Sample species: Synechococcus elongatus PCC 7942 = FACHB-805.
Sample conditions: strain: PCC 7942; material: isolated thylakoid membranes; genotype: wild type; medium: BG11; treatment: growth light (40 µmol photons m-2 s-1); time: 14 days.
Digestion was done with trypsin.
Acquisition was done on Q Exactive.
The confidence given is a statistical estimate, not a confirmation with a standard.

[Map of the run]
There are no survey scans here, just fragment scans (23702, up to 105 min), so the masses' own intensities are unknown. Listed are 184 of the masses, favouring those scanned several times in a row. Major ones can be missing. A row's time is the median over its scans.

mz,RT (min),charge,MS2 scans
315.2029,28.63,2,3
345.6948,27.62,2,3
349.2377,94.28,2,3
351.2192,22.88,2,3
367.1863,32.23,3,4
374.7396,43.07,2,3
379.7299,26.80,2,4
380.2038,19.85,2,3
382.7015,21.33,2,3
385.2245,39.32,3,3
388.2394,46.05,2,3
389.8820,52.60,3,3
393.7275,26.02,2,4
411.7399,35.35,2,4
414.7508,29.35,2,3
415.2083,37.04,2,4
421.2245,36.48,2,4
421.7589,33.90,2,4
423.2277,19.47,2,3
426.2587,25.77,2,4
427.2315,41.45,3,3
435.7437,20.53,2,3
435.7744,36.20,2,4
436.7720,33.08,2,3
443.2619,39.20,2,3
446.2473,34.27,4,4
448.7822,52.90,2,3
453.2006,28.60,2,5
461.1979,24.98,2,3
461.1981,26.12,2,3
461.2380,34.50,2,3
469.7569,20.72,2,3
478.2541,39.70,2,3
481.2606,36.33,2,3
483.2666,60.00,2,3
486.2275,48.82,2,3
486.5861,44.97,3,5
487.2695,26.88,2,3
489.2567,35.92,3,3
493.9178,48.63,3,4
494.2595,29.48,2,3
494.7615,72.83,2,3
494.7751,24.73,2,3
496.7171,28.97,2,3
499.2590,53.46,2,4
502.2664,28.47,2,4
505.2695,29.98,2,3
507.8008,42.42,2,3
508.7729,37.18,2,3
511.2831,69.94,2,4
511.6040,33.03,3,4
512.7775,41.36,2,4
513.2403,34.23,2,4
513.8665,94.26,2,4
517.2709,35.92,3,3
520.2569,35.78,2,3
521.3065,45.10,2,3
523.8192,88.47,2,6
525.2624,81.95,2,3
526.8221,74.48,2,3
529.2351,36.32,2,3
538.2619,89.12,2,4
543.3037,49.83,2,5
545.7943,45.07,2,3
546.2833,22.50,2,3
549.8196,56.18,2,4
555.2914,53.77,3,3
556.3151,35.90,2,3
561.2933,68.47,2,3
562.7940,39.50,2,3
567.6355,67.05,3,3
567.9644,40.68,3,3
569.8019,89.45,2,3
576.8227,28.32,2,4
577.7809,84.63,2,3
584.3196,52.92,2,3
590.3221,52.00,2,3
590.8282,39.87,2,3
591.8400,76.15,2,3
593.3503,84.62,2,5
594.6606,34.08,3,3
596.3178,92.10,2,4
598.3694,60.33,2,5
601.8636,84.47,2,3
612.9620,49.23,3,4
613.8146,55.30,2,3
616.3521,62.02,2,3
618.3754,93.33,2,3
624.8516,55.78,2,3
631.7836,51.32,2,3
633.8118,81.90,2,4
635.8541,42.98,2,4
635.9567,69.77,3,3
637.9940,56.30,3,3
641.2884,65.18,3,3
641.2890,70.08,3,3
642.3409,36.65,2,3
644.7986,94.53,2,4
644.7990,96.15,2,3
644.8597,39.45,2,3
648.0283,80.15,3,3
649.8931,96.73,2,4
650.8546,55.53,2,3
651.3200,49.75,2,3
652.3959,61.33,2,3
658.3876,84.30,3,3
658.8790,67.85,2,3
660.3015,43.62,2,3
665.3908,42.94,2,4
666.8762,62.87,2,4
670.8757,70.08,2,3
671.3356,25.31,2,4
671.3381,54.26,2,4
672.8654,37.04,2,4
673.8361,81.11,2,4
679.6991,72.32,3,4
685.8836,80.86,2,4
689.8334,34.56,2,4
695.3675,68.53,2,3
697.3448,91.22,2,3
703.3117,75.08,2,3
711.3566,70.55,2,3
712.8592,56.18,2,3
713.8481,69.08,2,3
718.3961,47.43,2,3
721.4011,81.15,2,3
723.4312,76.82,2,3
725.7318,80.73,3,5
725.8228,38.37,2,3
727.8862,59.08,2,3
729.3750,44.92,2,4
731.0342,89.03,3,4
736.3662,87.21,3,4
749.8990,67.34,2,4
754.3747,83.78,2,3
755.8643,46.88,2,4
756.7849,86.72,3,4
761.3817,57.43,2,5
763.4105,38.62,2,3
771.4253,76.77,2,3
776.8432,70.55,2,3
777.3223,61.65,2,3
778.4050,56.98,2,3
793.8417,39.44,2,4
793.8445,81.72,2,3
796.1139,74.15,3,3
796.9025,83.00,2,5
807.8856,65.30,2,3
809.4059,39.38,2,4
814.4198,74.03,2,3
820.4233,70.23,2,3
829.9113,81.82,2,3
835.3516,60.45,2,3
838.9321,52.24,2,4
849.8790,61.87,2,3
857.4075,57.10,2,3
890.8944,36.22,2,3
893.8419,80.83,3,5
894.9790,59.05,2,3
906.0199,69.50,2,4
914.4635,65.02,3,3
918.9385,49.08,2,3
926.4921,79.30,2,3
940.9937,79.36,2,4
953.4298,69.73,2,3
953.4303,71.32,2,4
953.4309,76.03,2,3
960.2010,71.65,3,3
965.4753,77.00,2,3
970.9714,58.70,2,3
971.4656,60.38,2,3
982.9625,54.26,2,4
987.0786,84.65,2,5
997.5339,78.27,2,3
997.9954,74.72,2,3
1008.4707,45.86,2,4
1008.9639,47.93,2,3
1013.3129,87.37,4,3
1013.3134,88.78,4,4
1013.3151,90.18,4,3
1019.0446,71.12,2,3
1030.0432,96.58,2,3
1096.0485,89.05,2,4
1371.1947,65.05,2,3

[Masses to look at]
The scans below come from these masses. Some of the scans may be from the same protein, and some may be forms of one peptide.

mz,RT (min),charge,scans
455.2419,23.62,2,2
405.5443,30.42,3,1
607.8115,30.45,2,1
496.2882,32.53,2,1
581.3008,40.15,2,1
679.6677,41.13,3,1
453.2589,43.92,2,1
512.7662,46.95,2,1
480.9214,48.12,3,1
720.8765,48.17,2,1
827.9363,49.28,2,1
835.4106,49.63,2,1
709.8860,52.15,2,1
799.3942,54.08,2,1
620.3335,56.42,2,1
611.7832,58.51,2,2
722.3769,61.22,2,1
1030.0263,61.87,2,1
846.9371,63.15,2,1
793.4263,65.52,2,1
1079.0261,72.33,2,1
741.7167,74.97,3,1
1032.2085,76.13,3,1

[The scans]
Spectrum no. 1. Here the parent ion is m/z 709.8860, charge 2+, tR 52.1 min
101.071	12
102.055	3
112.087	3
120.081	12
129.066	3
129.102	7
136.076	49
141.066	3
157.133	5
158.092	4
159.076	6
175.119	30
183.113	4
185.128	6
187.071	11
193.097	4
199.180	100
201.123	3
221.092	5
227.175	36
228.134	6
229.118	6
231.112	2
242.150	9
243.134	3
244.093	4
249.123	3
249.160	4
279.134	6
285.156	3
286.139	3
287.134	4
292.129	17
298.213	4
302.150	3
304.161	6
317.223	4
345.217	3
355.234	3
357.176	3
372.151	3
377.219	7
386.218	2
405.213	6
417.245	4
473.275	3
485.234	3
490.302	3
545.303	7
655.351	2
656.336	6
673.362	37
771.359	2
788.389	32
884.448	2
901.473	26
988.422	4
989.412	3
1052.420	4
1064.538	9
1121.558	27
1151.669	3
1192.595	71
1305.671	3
Best hit: LIAGYLDQQLER (very strong)
Marked peaks: {"101.071": "imm. Q", "102.055": "imm. E", "112.087": "imm. R-NH3", "129.066": "int. AG", "136.076": "imm. Y", "157.133": "int. IA-CO", "158.092": "y1-NH3", "175.119": "y1", "185.128": "int. IA", "193.097": "int. GY-CO", "199.180": "a2", "201.123": "int. LD-CO", "221.092": "int. GY", "227.175": "b2", "229.118": "int. LD", "242.150": "int. QL", "243.134": "int. LE", "244.093": "int. DQ", "287.134": "y2-NH3", "292.129": "int. AGY", "298.213": "b3", "304.161": "y2", "355.234": "b4", "357.176": "int. LDQ", "372.151": "int. DQQ", "405.213": "int. IAGY", "417.245": "y3", "485.234": "int. LDQQ", "545.303": "y4", "655.351": "y5-H2O", "656.336": "y5-NH3", "673.362": "y5", "771.359": "y6-NH3", "788.389": "y6", "884.448": "y7-NH3", "901.473": "y7", "1064.538": "y8", "1121.558": "y9", "1192.595": "y10", "1305.671": "y11"}

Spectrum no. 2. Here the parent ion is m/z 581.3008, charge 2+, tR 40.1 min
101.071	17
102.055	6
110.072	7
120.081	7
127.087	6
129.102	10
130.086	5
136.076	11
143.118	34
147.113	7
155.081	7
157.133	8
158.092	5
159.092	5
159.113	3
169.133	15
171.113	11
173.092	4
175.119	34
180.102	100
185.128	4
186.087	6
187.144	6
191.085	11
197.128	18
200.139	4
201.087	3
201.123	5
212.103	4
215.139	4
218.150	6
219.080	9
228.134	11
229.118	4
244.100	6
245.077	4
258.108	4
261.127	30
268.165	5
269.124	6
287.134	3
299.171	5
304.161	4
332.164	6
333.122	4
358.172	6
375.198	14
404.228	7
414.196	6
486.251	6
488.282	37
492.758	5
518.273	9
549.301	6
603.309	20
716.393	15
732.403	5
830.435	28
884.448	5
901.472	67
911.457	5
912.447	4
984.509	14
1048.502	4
Best hit: IM(+15.99)ANLDIAER (very strong)
Marked peaks: {"102.055": "imm. E", "158.092": "y1-NH3", "175.119": "y1", "197.128": "b2-CH4SO", "261.127": "b2", "268.165": "b3-CH4SO", "287.134": "y2-NH3", "299.171": "int. ANL", "304.161": "y2", "332.164": "b3", "333.122": "int. M(+15.99)AN", "358.172": "y3-NH3", "375.198": "y3", "414.196": "int. ANLD", "488.282": "y4", "549.301": "precursor-CH4SO++", "603.309": "y5", "716.393": "y6", "830.435": "y7", "884.448": "y8-NH3", "901.472": "y8", "984.509": "y9-CH4SO", "1048.502": "y9"}

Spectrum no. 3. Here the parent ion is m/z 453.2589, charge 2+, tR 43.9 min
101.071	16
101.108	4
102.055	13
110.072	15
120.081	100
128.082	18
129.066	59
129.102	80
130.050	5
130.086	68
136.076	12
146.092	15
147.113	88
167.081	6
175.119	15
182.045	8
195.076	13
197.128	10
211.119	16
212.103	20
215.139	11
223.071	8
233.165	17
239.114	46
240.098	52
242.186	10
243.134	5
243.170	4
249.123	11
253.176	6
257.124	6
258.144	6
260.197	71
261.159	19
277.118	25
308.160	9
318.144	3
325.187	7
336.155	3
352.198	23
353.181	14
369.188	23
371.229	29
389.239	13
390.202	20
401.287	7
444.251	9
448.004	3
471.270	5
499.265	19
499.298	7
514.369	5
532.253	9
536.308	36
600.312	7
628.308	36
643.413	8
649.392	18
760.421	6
Best hit: QQLFELK (very strong)
Marked peaks: {"101.071": "a1", "101.108": "imm. K", "102.055": "imm. E", "120.081": "imm. F", "129.102": "y1-H2O", "130.086": "y1-NH3", "147.113": "y1", "215.139": "int. EL-CO", "233.165": "int. LF-CO", "239.114": "b2-H2O", "240.098": "b2-NH3", "242.186": "y2-H2O", "243.134": "int. EL", "243.170": "y2-NH3", "249.123": "int. FE-CO", "257.124": "b2", "260.197": "y2", "261.159": "int. LF", "277.118": "int. FE", "352.198": "b3-H2O", "353.181": "b3-NH3", "371.229": "y3-H2O", "389.239": "y3", "390.202": "int. LFE", "444.251": "precursor-H2O++", "499.265": "b4-H2O", "536.308": "y4", "628.308": "b5-H2O", "649.392": "y5", "760.421": "y6-NH3"}

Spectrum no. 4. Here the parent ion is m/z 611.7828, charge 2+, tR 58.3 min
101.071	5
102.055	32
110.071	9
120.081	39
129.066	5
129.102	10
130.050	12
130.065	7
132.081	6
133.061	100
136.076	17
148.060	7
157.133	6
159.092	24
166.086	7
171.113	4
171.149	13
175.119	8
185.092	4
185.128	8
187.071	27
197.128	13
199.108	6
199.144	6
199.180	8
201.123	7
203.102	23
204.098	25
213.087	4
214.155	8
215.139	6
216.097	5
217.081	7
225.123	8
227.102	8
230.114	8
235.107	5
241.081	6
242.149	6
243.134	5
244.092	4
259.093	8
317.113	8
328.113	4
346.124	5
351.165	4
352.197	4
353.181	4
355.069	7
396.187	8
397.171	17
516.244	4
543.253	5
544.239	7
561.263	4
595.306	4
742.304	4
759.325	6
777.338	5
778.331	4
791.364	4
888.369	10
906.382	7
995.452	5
Best hit: QLGDFSEELAN (very strong)
Marked peaks: {"101.071": "a1", "102.055": "imm. E", "120.081": "imm. F", "133.061": "y1", "157.133": "int. LA-CO", "171.113": "int. LG", "185.128": "int. LA", "187.071": "y2-NH3", "204.098": "y2", "214.155": "a2", "215.139": "int. EL-CO", "217.081": "int. SE", "225.123": "b2-NH3", "235.107": "int. FS", "241.081": "int. EE-H2O", "242.149": "b2", "243.134": "int. EL", "259.093": "int. EE", "328.113": "int. SEE-H2O", "346.124": "int. SEE", "396.187": "b4-H2O", "397.171": "b4-NH3", "543.253": "b5-H2O", "544.239": "b5-NH3", "561.263": "b5", "759.325": "b7-H2O", "777.338": "b7", "888.369": "b8-H2O", "906.382": "b8"}

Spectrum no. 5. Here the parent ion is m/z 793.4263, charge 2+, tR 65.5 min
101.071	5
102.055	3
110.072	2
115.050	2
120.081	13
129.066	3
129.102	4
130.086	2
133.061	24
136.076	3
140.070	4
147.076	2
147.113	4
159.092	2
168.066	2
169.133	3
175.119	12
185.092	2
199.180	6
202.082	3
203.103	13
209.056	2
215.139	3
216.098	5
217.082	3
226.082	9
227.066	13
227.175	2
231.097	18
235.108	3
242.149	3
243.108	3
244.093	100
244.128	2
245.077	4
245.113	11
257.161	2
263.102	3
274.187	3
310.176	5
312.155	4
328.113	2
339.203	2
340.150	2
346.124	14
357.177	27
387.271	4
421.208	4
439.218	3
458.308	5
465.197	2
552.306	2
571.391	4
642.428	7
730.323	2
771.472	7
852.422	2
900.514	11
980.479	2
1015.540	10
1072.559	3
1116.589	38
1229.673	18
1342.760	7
Best hit: DQLITDEEALALVR (very strong)
Marked peaks: {"101.071": "imm. Q", "102.055": "imm. E", "175.119": "y1", "199.180": "int. LI-CO", "215.139": "int. IT", "216.098": "a2", "217.082": "int. TD", "226.082": "b2-H2O", "227.066": "b2-NH3", "227.175": "int. LI", "242.149": "int. QL", "244.093": "b2", "245.077": "int. DE", "257.161": "y2-NH3", "274.187": "y2", "328.113": "int. TDE-H2O", "340.150": "b3-NH3", "346.124": "int. TDE", "357.177": "b3", "387.271": "y3", "458.308": "y4", "571.391": "y5", "642.428": "y6", "771.472": "y7", "900.514": "y8", "1015.540": "y9", "1116.589": "y10", "1229.673": "y11", "1342.760": "y12"}

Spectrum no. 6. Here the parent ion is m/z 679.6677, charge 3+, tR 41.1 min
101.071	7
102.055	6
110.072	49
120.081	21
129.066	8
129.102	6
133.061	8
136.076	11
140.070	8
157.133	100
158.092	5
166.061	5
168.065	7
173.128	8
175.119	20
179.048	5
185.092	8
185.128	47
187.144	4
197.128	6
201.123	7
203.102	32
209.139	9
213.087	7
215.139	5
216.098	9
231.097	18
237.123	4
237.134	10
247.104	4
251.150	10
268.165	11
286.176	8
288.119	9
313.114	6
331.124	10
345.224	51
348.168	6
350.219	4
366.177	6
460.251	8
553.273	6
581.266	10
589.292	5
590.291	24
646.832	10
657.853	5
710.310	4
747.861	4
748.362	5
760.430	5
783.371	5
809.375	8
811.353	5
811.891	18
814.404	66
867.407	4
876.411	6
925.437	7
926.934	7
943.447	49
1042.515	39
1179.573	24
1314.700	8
Best hit: ALTEGASDIHVEPQEDGLR (very strong)
Marked peaks: {"101.071": "imm. Q", "102.055": "imm. E", "110.072": "imm. H", "129.066": "int. GA", "157.133": "a2", "158.092": "y1-NH3", "175.119": "y1", "185.128": "b2", "187.144": "int. LT-CO", "197.128": "int. LT-H2O", "203.102": "int. TE-CO", "209.139": "int. HV-CO", "213.087": "int. TE-H2O", "215.139": "int. LT", "216.098": "int. GAS", "231.097": "int. TE", "237.134": "int. HV", "251.150": "int. IH", "268.165": "b3-H2O", "286.176": "b3", "288.119": "int. TEG", "331.124": "int. GASD", "345.224": "y3", "350.219": "int. IHV", "366.177": "int. DIH", "460.251": "y4", "589.292": "y5", "590.291": "y10++", "646.832": "y11++", "747.861": "y13++", "748.362": "y13++ iso1", "811.891": "y15++", "814.404": "y7", "867.407": "y16-H2O++", "876.411": "y16++", "925.437": "y8-H2O", "926.934": "y17++", "943.447": "y8", "1042.515": "y9", "1179.573": "y10"}

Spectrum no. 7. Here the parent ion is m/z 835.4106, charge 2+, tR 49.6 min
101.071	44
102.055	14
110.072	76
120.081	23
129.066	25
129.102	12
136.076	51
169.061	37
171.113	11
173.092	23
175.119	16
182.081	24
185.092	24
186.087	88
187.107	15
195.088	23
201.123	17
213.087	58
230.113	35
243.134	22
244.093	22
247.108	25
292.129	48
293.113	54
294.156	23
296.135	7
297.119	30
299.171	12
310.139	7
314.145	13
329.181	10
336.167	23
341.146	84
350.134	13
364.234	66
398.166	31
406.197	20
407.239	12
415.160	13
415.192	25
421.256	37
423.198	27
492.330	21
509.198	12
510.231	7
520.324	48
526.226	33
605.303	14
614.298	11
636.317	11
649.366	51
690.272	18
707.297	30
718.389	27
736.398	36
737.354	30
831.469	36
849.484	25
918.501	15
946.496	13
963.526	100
Best hit: ILHGVESLNPDQGQY (very strong)
Marked peaks: {"101.071": "imm. Q", "102.055": "imm. E", "110.072": "imm. H", "136.076": "imm. Y", "182.081": "y1", "292.129": "y2-H2O", "293.113": "y2-NH3", "294.156": "int. HGV", "310.139": "y2", "314.145": "int. QGQ", "341.146": "int. PDQ", "350.134": "y3-NH3", "364.234": "b3", "398.166": "int. PDQG", "407.239": "int. LHGV", "421.256": "b4", "423.198": "int. HGVE", "492.330": "a5", "520.324": "b5", "526.226": "int. PDQGQ", "649.366": "b6", "690.272": "y6-NH3", "707.297": "y6", "718.389": "b7-H2O", "736.398": "b7", "831.469": "b8-H2O", "849.484": "b8", "946.496": "b9-NH3", "963.526": "b9"}

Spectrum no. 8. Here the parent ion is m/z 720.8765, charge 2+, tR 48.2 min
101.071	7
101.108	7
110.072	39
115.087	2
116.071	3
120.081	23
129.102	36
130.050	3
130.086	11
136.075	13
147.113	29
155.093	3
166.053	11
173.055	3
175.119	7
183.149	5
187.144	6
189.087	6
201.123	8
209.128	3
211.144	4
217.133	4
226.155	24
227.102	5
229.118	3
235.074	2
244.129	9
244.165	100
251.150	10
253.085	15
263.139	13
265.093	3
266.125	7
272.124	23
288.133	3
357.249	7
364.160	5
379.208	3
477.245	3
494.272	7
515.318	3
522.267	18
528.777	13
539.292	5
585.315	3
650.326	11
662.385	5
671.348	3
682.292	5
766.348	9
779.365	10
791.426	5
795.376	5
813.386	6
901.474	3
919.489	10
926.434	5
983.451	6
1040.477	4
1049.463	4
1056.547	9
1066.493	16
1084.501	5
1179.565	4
Best hit: DGVLHQEFGTLPK (very strong)
Marked peaks: {"101.071": "imm. Q", "101.108": "imm. K", "110.072": "imm. H", "120.081": "imm. F", "129.102": "y1-H2O", "130.086": "y1-NH3", "147.113": "y1", "173.055": "b2", "183.149": "int. LP-CO", "211.144": "int. LP", "226.155": "y2-H2O", "244.129": "a3", "244.165": "y2", "251.150": "int. LH", "266.125": "int. HQ", "272.124": "b3", "357.249": "y3", "379.208": "int. LHQ", "494.272": "a5", "515.318": "y5", "522.267": "b5", "528.777": "y9++", "585.315": "y10++", "650.326": "b6", "662.385": "y6", "779.365": "b7", "791.426": "y7", "901.474": "y8-H2O", "919.489": "y8", "926.434": "b8", "983.451": "b9", "1056.547": "y9", "1066.493": "b10-H2O", "1084.501": "b10"}

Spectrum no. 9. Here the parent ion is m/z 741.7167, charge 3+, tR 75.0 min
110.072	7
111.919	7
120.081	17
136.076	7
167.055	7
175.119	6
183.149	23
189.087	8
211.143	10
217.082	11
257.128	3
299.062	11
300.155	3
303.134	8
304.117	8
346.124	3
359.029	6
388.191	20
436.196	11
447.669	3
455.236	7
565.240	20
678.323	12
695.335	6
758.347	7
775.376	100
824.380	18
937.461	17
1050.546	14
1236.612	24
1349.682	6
Best hit: SEEVIHELIADLVPIETC(+57.02)R (very strong)
Marked peaks: {"110.072": "imm. H", "175.119": "y1", "183.149": "int. PI-CO", "189.087": "a2", "211.143": "int. PI", "217.082": "b2", "300.155": "int. IAD", "346.124": "b3", "388.191": "y6++", "436.196": "y3", "565.240": "y4", "678.323": "y5", "695.335": "b6", "758.347": "y6-NH3", "775.376": "y6", "824.380": "b7", "937.461": "b8", "1050.546": "b9", "1236.612": "b11", "1349.682": "b12"}

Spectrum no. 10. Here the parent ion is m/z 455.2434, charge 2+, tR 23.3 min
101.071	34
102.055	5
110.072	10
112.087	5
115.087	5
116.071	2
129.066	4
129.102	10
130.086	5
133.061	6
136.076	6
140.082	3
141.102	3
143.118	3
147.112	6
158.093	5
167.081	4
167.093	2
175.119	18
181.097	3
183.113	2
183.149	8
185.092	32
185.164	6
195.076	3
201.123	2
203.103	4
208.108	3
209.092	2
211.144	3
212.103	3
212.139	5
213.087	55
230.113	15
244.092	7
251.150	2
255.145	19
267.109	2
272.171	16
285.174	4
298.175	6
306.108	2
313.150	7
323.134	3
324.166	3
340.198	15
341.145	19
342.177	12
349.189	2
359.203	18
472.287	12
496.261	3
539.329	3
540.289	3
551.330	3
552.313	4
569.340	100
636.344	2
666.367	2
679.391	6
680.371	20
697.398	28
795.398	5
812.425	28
Best hit: PDQPISPR (very strong)
Marked peaks: {"101.071": "imm. Q", "112.087": "imm. R-NH3", "158.093": "y1-NH3", "175.119": "y1", "183.113": "int. IS-H2O", "183.149": "int. PI-CO", "185.092": "a2", "195.076": "b2-H2O", "201.123": "int. IS", "211.144": "int. PI", "213.087": "b2", "244.092": "int. DQ", "255.145": "y2-NH3", "272.171": "y2", "285.174": "y5++", "298.175": "int. PIS", "313.150": "a3", "323.134": "b3-H2O", "340.198": "y6-H2O++", "341.145": "b3", "342.177": "y3-NH3", "359.203": "y3", "472.287": "y4", "551.330": "y5-H2O", "552.313": "y5-NH3", "569.340": "y5", "679.391": "y6-H2O", "680.371": "y6-NH3", "697.398": "y6", "795.398": "y7-NH3", "812.425": "y7"}

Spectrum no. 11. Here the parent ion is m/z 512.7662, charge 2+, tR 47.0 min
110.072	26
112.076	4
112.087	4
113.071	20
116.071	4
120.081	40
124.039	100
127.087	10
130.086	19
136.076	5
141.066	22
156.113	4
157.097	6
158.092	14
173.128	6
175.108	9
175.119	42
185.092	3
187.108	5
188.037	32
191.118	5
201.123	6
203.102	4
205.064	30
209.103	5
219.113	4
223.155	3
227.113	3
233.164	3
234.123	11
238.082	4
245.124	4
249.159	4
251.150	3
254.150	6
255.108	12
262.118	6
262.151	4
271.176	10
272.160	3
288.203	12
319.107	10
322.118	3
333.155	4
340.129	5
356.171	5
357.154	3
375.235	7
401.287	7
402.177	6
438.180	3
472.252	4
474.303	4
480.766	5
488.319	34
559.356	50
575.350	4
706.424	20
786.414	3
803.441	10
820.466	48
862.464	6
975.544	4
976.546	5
Best hit: GM(+15.99)NFASILR (very strong)
Marked peaks: {"112.087": "imm. R-NH3", "120.081": "imm. F", "141.066": "b2-CH4SO", "158.092": "y1-NH3", "173.128": "int. SI-CO", "175.119": "y1", "191.118": "int. FA-CO", "201.123": "int. SI", "205.064": "b2", "219.113": "int. FA", "234.123": "int. NF-CO", "254.150": "int. ASI-H2O", "255.108": "b3-CH4SO", "262.118": "int. NF", "271.176": "y2-NH3", "272.160": "int. ASI", "288.203": "y2", "319.107": "b3", "333.155": "int. NFA", "401.287": "y3", "402.177": "b4-CH4SO", "480.766": "precursor-CH4SO++", "488.319": "y4", "559.356": "y5", "706.424": "y6", "786.414": "b8-CH4SO", "803.441": "y7-NH3", "820.466": "y7"}

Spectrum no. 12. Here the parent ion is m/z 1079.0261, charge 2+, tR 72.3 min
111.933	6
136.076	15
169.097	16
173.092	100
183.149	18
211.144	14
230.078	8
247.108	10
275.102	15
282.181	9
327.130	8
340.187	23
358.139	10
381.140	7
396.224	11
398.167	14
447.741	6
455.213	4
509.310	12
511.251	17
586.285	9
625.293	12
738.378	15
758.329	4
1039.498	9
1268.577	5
Best hit: NDPAININTAEDPIEYTLPG (strong)
Marked peaks: {"136.076": "imm. Y", "169.097": "int. PA", "173.092": "y2", "183.149": "int. PI-CO", "211.144": "int. PI", "230.078": "b2", "282.181": "int. PAI", "327.130": "b3", "340.187": "int. PIE", "381.140": "b4-NH3", "396.224": "int. PAIN", "398.167": "b4", "455.213": "int. EDPI", "509.310": "int. PAINI", "511.251": "b5", "625.293": "b6", "738.378": "b7", "1268.577": "b12"}

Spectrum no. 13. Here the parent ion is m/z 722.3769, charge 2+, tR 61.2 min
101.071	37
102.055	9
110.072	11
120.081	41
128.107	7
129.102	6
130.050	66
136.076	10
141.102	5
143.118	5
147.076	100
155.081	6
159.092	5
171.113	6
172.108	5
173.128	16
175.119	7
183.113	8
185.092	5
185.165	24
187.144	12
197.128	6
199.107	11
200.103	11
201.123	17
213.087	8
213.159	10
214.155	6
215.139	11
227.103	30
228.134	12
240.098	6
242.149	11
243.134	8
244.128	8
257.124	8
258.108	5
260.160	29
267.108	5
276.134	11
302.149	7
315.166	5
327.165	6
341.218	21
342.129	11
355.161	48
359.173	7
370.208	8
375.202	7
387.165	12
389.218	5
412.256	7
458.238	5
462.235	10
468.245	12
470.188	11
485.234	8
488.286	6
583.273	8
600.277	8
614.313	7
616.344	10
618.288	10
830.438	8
Best hit: LVQAGFVDPEQLQ (very strong)
Marked peaks: {"101.071": "imm. Q", "102.055": "imm. E", "120.081": "imm. F", "130.050": "y1-NH3", "147.076": "y1", "185.165": "a2", "213.159": "b2", "242.149": "y2-H2O", "243.134": "y2-NH3", "257.124": "int. QAG", "260.160": "y2", "276.134": "int. AGF", "341.218": "b3", "342.129": "int. DPE", "355.161": "int. PEQ", "370.208": "y3-H2O", "375.202": "int. AGFV", "412.256": "b4", "468.245": "int. PEQL", "470.188": "int. DPEQ", "614.313": "y5", "616.344": "b6", "830.438": "b8"}

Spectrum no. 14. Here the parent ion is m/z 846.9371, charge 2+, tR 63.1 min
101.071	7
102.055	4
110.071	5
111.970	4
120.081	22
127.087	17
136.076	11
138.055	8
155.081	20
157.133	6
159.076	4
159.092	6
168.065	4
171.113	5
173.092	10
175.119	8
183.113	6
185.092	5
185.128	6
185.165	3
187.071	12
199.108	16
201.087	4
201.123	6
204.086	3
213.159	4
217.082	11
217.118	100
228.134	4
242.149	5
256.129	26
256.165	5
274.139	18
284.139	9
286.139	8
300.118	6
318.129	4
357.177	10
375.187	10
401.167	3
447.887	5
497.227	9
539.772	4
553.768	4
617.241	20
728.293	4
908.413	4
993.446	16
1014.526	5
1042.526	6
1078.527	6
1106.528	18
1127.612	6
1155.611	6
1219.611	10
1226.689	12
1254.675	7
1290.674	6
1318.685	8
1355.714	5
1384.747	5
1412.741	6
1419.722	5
Best hit: DM(+15.99)GSRPYGLILVTGPT (strong)
Marked peaks: {"102.055": "y1-H2O", "127.087": "int. GP-CO", "136.076": "imm. Y", "155.081": "int. GP", "159.076": "int. TG", "171.113": "int. GL", "183.113": "int. VT-H2O", "185.165": "int. LV-CO", "199.108": "y2-H2O", "201.123": "int. VT", "213.159": "int. LV", "217.118": "y2", "256.129": "y3-H2O", "274.139": "y3", "357.177": "y4-H2O", "375.187": "y4", "497.227": "b9++", "553.768": "b10++", "993.446": "b9", "1042.526": "b10-CH4SO", "1078.527": "a10", "1106.528": "b10", "1155.611": "b11-CH4SO", "1219.611": "b11", "1254.675": "b12-CH4SO", "1318.685": "b12", "1419.722": "b13"}

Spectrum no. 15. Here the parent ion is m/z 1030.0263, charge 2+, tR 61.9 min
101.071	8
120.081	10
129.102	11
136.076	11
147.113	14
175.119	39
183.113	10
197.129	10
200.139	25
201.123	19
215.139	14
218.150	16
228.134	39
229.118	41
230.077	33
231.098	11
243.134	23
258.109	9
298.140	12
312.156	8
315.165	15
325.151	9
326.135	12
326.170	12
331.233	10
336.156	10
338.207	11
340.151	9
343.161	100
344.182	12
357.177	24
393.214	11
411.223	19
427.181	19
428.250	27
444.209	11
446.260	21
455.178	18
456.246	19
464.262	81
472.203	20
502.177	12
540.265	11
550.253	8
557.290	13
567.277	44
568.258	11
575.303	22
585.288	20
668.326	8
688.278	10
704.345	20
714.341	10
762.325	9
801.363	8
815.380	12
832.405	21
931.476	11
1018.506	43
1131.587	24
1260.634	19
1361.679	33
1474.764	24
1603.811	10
Best hit: LDNLELTEISVQEEDLAK (very strong)
Marked peaks: {"101.071": "imm. Q", "129.102": "y1-H2O", "147.113": "y1", "197.129": "int. LT-H2O", "200.139": "y2-H2O", "201.123": "a2", "215.139": "int. LT", "218.150": "y2", "228.134": "int. NL", "229.118": "b2", "230.077": "int. DN", "231.098": "int. TE", "243.134": "int. LE", "258.109": "int. QE", "315.165": "a3", "325.151": "b3-H2O", "326.135": "b3-NH3", "326.170": "int. ELT-H2O", "331.233": "y3", "343.161": "b3", "344.182": "int. ELT", "357.177": "int. NLE", "428.250": "y4-H2O", "444.209": "int. SVQE", "446.260": "y4", "456.246": "b4", "472.203": "int. DNLE", "502.177": "int. QEED", "557.290": "y5-H2O", "567.277": "b5-H2O", "568.258": "b5-NH3", "575.303": "y5", "585.288": "b5", "704.345": "y6", "815.380": "y7-NH3", "832.405": "y7", "931.476": "y8", "1018.506": "y9", "1131.587": "y10", "1260.634": "y11", "1361.679": "y12", "1474.764": "y13", "1603.811": "y14"}

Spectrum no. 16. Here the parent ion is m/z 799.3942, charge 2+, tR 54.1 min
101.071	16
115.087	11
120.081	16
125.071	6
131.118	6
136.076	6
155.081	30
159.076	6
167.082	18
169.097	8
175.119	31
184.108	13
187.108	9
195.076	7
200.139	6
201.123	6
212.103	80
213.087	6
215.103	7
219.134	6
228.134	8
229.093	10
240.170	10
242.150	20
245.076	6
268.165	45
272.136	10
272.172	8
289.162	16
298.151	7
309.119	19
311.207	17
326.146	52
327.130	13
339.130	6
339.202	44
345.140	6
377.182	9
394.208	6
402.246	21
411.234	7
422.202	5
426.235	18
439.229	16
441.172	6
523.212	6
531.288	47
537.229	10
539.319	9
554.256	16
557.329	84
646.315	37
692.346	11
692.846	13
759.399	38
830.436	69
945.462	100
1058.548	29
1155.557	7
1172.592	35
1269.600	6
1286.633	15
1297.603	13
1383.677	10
Best hit: VDPNNLDALDELNR (very strong)
Marked peaks: {"175.119": "y1", "184.108": "int. PN-CO", "187.108": "a2", "200.139": "int. NL-CO", "212.103": "int. PN", "213.087": "int. DP", "215.103": "b2", "228.134": "int. NL", "229.093": "int. NN", "245.076": "int. DE", "272.136": "y2-NH3", "289.162": "y2", "326.146": "int. PNN", "327.130": "int. DPN", "402.246": "y3", "439.229": "int. PNNL", "441.172": "int. DPNN", "523.212": "b5-NH3", "531.288": "y4", "554.256": "int. PNNLD", "646.315": "y5", "692.346": "y12++", "692.846": "y12++ iso1", "759.399": "y6", "830.436": "y7", "945.462": "y8", "1058.548": "y9", "1155.557": "y10-NH3", "1172.592": "y10", "1269.600": "y11-NH3", "1286.633": "y11", "1383.677": "y12"}

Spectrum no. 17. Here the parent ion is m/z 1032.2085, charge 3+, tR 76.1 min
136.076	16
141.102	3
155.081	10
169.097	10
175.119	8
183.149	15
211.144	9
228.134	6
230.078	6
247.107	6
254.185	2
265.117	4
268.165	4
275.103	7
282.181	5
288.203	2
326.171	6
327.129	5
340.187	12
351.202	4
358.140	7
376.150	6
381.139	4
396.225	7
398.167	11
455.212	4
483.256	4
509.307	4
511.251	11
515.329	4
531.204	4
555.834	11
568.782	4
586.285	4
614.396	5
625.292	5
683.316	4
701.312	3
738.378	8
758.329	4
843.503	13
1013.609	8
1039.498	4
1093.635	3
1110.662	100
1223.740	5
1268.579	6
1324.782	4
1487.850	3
Relative to scan 12, this peptide measures about 937.57 Da heavier. Shared peaks include that scan's b2, b3, b4, b5, b6, b7 and b12. Moved by the same mass: that scan's y2 to 1110.662 (y10 here).
Best hit: NDPAININTAEDPIEYTLPGLTQVQVLR (very strong)
Marked peaks: {"136.076": "imm. Y", "141.102": "int. PA-CO", "155.081": "int. PG", "169.097": "int. PA", "175.119": "y1", "183.149": "int. PI-CO", "211.144": "int. PI", "228.134": "int. IN", "230.078": "b2", "247.107": "int. YT-H2O", "265.117": "int. YT", "268.165": "int. LPG", "282.181": "int. PAI", "288.203": "y2", "326.171": "int. DPI", "327.129": "b3", "340.187": "int. PIE", "381.139": "b4-NH3", "396.225": "int. PAIN", "398.167": "b4", "455.212": "int. EDPI", "483.256": "a5", "509.307": "int. PAINI", "511.251": "b5", "515.329": "y4", "555.834": "y10++", "614.396": "y5", "625.292": "b6", "738.378": "b7", "843.503": "y7", "1013.609": "y9", "1093.635": "y10-NH3", "1110.662": "y10", "1223.740": "y11", "1268.579": "b12", "1324.782": "y12", "1487.850": "y13"}

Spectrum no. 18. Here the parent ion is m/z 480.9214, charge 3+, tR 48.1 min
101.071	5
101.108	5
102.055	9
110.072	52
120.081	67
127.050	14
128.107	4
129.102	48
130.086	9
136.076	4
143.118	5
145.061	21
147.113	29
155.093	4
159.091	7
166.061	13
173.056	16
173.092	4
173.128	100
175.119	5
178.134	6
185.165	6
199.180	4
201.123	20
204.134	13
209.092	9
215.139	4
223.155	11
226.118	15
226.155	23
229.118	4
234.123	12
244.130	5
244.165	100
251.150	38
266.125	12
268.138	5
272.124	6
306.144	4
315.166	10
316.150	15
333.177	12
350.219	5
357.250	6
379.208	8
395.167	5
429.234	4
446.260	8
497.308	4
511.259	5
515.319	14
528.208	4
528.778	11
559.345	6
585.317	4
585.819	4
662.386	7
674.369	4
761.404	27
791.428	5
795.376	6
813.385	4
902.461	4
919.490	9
The same neutral mass as scan 8, at another charge and at about the same time. The peaks in common include scan 8's y2, y3, y5, y6, y7, y8, y9++ and y10++.
Best hit: DGVLHQEFGTLPK (very strong)
Marked peaks: {"101.071": "imm. Q", "101.108": "imm. K", "102.055": "imm. E", "110.072": "imm. H", "120.081": "imm. F", "129.102": "y1-H2O", "130.086": "y1-NH3", "145.061": "a2", "147.113": "y1", "173.056": "b2", "215.139": "int. TL", "223.155": "int. LH-CO", "226.155": "y2-H2O", "244.130": "a3", "244.165": "y2", "251.150": "int. LH", "266.125": "int. HQ", "272.124": "b3", "306.144": "int. FGT", "350.219": "int. VLH", "357.250": "y3", "379.208": "int. LHQ", "395.167": "int. HQE", "497.308": "y5-H2O", "515.319": "y5", "528.778": "y9++", "585.317": "y10++", "585.819": "y10++ iso1", "662.386": "y6", "791.428": "y7", "902.461": "y8-NH3", "919.490": "y8"}

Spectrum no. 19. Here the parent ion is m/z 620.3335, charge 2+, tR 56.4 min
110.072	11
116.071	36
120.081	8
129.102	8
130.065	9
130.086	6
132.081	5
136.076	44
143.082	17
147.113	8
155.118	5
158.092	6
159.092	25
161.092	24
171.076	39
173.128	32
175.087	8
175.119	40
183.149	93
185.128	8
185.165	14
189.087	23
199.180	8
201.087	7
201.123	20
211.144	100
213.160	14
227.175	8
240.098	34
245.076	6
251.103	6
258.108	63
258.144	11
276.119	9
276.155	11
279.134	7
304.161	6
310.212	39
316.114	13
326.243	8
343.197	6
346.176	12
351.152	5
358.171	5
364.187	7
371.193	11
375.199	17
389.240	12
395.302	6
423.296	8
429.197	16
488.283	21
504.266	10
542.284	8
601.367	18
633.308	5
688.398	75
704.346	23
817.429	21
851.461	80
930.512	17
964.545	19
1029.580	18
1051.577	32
Best hit: STSLYSLLAER (very strong)
Marked peaks: {"136.076": "imm. Y", "158.092": "y1-NH3", "161.092": "a2", "171.076": "b2-H2O", "173.128": "int. SL-CO", "175.119": "y1", "185.128": "int. LA", "189.087": "b2", "199.180": "int. LL-CO", "201.087": "int. AE", "201.123": "int. SL", "227.175": "int. LL", "251.103": "int. YS", "258.108": "b3-H2O", "276.119": "b3", "304.161": "y2", "346.176": "int. SLY-H2O", "358.171": "y3-NH3", "364.187": "int. SLY", "371.193": "b4-H2O", "375.199": "y3", "488.283": "y4", "601.367": "y5", "688.398": "y6", "851.461": "y7", "964.545": "y8", "1051.577": "y9"}

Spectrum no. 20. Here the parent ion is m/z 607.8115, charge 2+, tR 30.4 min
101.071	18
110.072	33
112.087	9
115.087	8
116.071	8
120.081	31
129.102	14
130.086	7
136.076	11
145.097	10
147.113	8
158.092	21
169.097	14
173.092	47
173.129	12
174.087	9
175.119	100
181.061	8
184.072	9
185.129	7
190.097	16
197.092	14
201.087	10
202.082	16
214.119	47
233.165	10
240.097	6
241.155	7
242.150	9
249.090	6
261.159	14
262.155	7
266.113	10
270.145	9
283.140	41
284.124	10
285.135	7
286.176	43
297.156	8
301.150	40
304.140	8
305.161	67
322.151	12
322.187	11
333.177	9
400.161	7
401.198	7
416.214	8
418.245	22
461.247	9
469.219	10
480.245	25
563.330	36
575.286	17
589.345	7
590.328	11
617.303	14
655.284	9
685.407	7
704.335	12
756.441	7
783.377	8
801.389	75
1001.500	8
Best hit: VNSLPSHFGEK (very strong)
Marked peaks: {"110.072": "imm. H", "120.081": "imm. F", "129.102": "y1-H2O", "130.086": "y1-NH3", "147.113": "y1", "197.092": "b2-NH3", "214.119": "b2", "283.140": "b3-H2O", "284.124": "b3-NH3", "301.150": "b3", "304.140": "int. PSH-H2O", "322.151": "int. PSH", "333.177": "y3", "401.198": "y7++", "469.219": "int. PSHF", "480.245": "y4", "617.303": "y5", "655.284": "int. PSHFGE", "704.335": "y6", "783.377": "y7-H2O", "801.389": "y7", "1001.500": "y9"}

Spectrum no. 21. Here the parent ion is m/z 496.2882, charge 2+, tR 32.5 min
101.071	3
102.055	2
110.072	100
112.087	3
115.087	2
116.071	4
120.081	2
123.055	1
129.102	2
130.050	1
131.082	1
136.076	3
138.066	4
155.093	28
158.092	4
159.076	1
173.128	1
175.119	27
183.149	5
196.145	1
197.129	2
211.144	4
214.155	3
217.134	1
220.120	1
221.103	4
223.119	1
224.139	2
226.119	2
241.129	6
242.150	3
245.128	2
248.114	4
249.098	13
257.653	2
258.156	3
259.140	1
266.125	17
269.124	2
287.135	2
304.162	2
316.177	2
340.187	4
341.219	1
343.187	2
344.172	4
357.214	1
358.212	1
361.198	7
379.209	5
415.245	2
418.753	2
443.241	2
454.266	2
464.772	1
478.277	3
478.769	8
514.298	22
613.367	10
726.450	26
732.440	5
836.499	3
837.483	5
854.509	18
Best hit: HQLVPLER (very strong)
Marked peaks: {"101.071": "imm. Q", "102.055": "imm. E", "110.072": "imm. H", "112.087": "imm. R-NH3", "158.092": "y1-NH3", "175.119": "y1", "183.149": "int. PL-CO", "197.129": "int. VP", "211.144": "int. PL", "214.155": "int. QL-CO", "242.150": "int. QL", "248.114": "b2-H2O", "249.098": "b2-NH3", "257.653": "y4++", "266.125": "b2", "287.135": "y2-NH3", "304.162": "y2", "340.187": "int. PLE", "341.219": "int. QLV", "361.198": "b3-H2O", "379.209": "b3", "418.753": "y7-H2O++", "478.277": "b4", "514.298": "y4", "613.367": "y5", "726.450": "y6", "836.499": "y7-H2O", "837.483": "y7-NH3", "854.509": "y7"}

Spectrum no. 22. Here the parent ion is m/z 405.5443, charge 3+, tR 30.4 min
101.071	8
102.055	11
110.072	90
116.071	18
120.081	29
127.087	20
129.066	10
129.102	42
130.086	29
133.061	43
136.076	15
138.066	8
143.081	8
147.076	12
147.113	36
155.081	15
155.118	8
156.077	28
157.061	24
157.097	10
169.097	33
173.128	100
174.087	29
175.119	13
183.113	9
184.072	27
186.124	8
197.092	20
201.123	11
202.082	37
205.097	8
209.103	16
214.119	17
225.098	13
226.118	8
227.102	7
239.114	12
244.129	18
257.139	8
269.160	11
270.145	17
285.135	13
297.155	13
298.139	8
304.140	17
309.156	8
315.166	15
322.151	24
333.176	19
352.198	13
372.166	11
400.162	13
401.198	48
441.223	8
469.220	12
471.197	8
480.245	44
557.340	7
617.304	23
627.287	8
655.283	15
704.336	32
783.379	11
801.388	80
Same neutral mass as scan 20, at another charge and at about the same time. Shared peaks include scan 20's b2, y1, y3, y4, y5, y6, y7 and y7++.
Best hit: VNSLPSHFGEK (very strong)
Marked peaks: {"102.055": "imm. E", "110.072": "imm. H", "120.081": "imm. F", "129.102": "y1-H2O", "130.086": "y1-NH3", "147.113": "y1", "186.124": "a2", "197.092": "b2-NH3", "214.119": "b2", "304.140": "int. PSH-H2O", "309.156": "y5++", "315.166": "y3-H2O", "322.151": "int. PSH", "333.176": "y3", "372.166": "int. SHF", "401.198": "y7++", "469.220": "int. PSHF", "471.197": "int. HFGE", "480.245": "y4", "617.304": "y5", "655.283": "int. PSHFGE", "704.336": "y6", "783.379": "y7-H2O", "801.388": "y7"}

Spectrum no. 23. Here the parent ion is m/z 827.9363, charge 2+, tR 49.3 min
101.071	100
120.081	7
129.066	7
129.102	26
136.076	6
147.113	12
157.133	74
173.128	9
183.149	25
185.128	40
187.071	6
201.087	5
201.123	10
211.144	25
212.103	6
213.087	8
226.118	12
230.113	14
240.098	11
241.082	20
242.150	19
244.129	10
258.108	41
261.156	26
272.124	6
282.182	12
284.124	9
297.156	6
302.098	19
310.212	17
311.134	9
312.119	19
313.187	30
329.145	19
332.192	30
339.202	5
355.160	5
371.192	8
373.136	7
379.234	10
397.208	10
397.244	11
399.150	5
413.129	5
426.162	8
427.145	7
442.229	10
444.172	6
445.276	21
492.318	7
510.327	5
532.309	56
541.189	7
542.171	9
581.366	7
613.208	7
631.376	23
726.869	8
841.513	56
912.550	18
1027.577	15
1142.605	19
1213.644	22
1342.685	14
Best hit: ALQEADDAPIVSLANK (very strong)
Marked peaks: {"101.071": "imm. Q", "129.102": "y1-H2O", "147.113": "y1", "157.133": "a2", "173.128": "int. SL-CO", "183.149": "int. PI-CO", "185.128": "b2", "187.071": "int. AD", "201.087": "int. EA", "201.123": "int. SL", "211.144": "int. PI", "230.113": "int. QE-CO", "240.098": "int. QE-H2O", "242.150": "int. LQ", "244.129": "y2-NH3", "258.108": "int. QE", "261.156": "y2", "282.182": "int. API", "284.124": "int. DAP", "302.098": "int. ADD", "310.212": "int. PIV", "311.134": "int. QEA-H2O", "313.187": "b3", "329.145": "int. QEA", "332.192": "y3", "371.192": "int. LQE", "373.136": "int. ADDA", "397.208": "int. DAPI", "397.244": "int. PIVS", "399.150": "int. DDAP", "442.229": "b4", "444.172": "int. QEAD", "445.276": "y4", "510.327": "int. PIVSL", "532.309": "y5", "581.366": "int. PIVSLA", "631.376": "y6", "726.869": "y14-H2O++", "841.513": "y8", "912.550": "y9", "1027.577": "y10", "1142.605": "y11", "1213.644": "y12", "1342.685": "y13"}

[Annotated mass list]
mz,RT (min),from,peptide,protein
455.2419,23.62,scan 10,PDQPISPR,ATPase (Q31LG8)
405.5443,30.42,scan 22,VNSLPSHFGEK,ATPase (Q31LG8)
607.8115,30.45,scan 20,VNSLPSHFGEK,ATPase (Q31LG8)
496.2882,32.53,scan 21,HQLVPLER,ATPase (Q31LG8)
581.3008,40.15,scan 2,IM(+15.99)ANLDIAER,ATPase (Q31LG8)
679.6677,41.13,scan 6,ALTEGASDIHVEPQEDGLR,ATPase (Q31LG8)
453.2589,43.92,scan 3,QQLFELK,ATPase (Q31LG8)
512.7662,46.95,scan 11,GM(+15.99)NFASILR,ATPase (Q31LG8)
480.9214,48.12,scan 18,DGVLHQEFGTLPK,ATPase (Q31LG8)
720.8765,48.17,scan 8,DGVLHQEFGTLPK,ATPase (Q31LG8)
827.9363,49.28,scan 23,ALQEADDAPIVSLANK,ATPase (Q31LG8)
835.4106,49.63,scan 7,ILHGVESLNPDQGQY,ATPase (Q31LG8)
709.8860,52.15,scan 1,LIAGYLDQQLER,ATPase (Q31LG8)
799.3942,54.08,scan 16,VDPNNLDALDELNR,ATPase (Q31LG8)
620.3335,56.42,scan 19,STSLYSLLAER,ATPase (Q31LG8)
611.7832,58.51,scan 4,QLGDFSEELAN,ATPase (Q31LG8)
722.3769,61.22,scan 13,LVQAGFVDPEQLQ,ATPase (Q31LG8)
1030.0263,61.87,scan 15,LDNLELTEISVQEEDLAK,ATPase (Q31LG8)
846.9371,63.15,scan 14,DM(+15.99)GSRPYGLILVTGPT,ATPase (Q31LG8)
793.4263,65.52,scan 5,DQLITDEEALALVR,ATPase (Q31LG8)
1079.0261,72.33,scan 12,NDPAININTAEDPIEYTLPG,ATPase (Q31LG8)
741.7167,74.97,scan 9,SEEVIHELIADLVPIETC(+57.02)R,ATPase (Q31LG8)
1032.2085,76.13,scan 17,NDPAININTAEDPIEYTLPGLTQVQVLR,ATPase (Q31LG8)

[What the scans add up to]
- Scans 1, 2, 3, 4, 5, 6, 7, 8, 9, 10, 11, 12, 13, 14, 15, 16, 17, 18, 19, 20, 21, 22 and 23: 21 peptides of ATPase (Synpcc7942_2071, Q31LG8). These scans cover residues 2-9, 25-37, 73-113, 115-122, 134-147, 169-180, 188-232, 237-255, 261-273, 285-294, 315-325, 341-370, 375-413 and 416-424 of its 666 residues.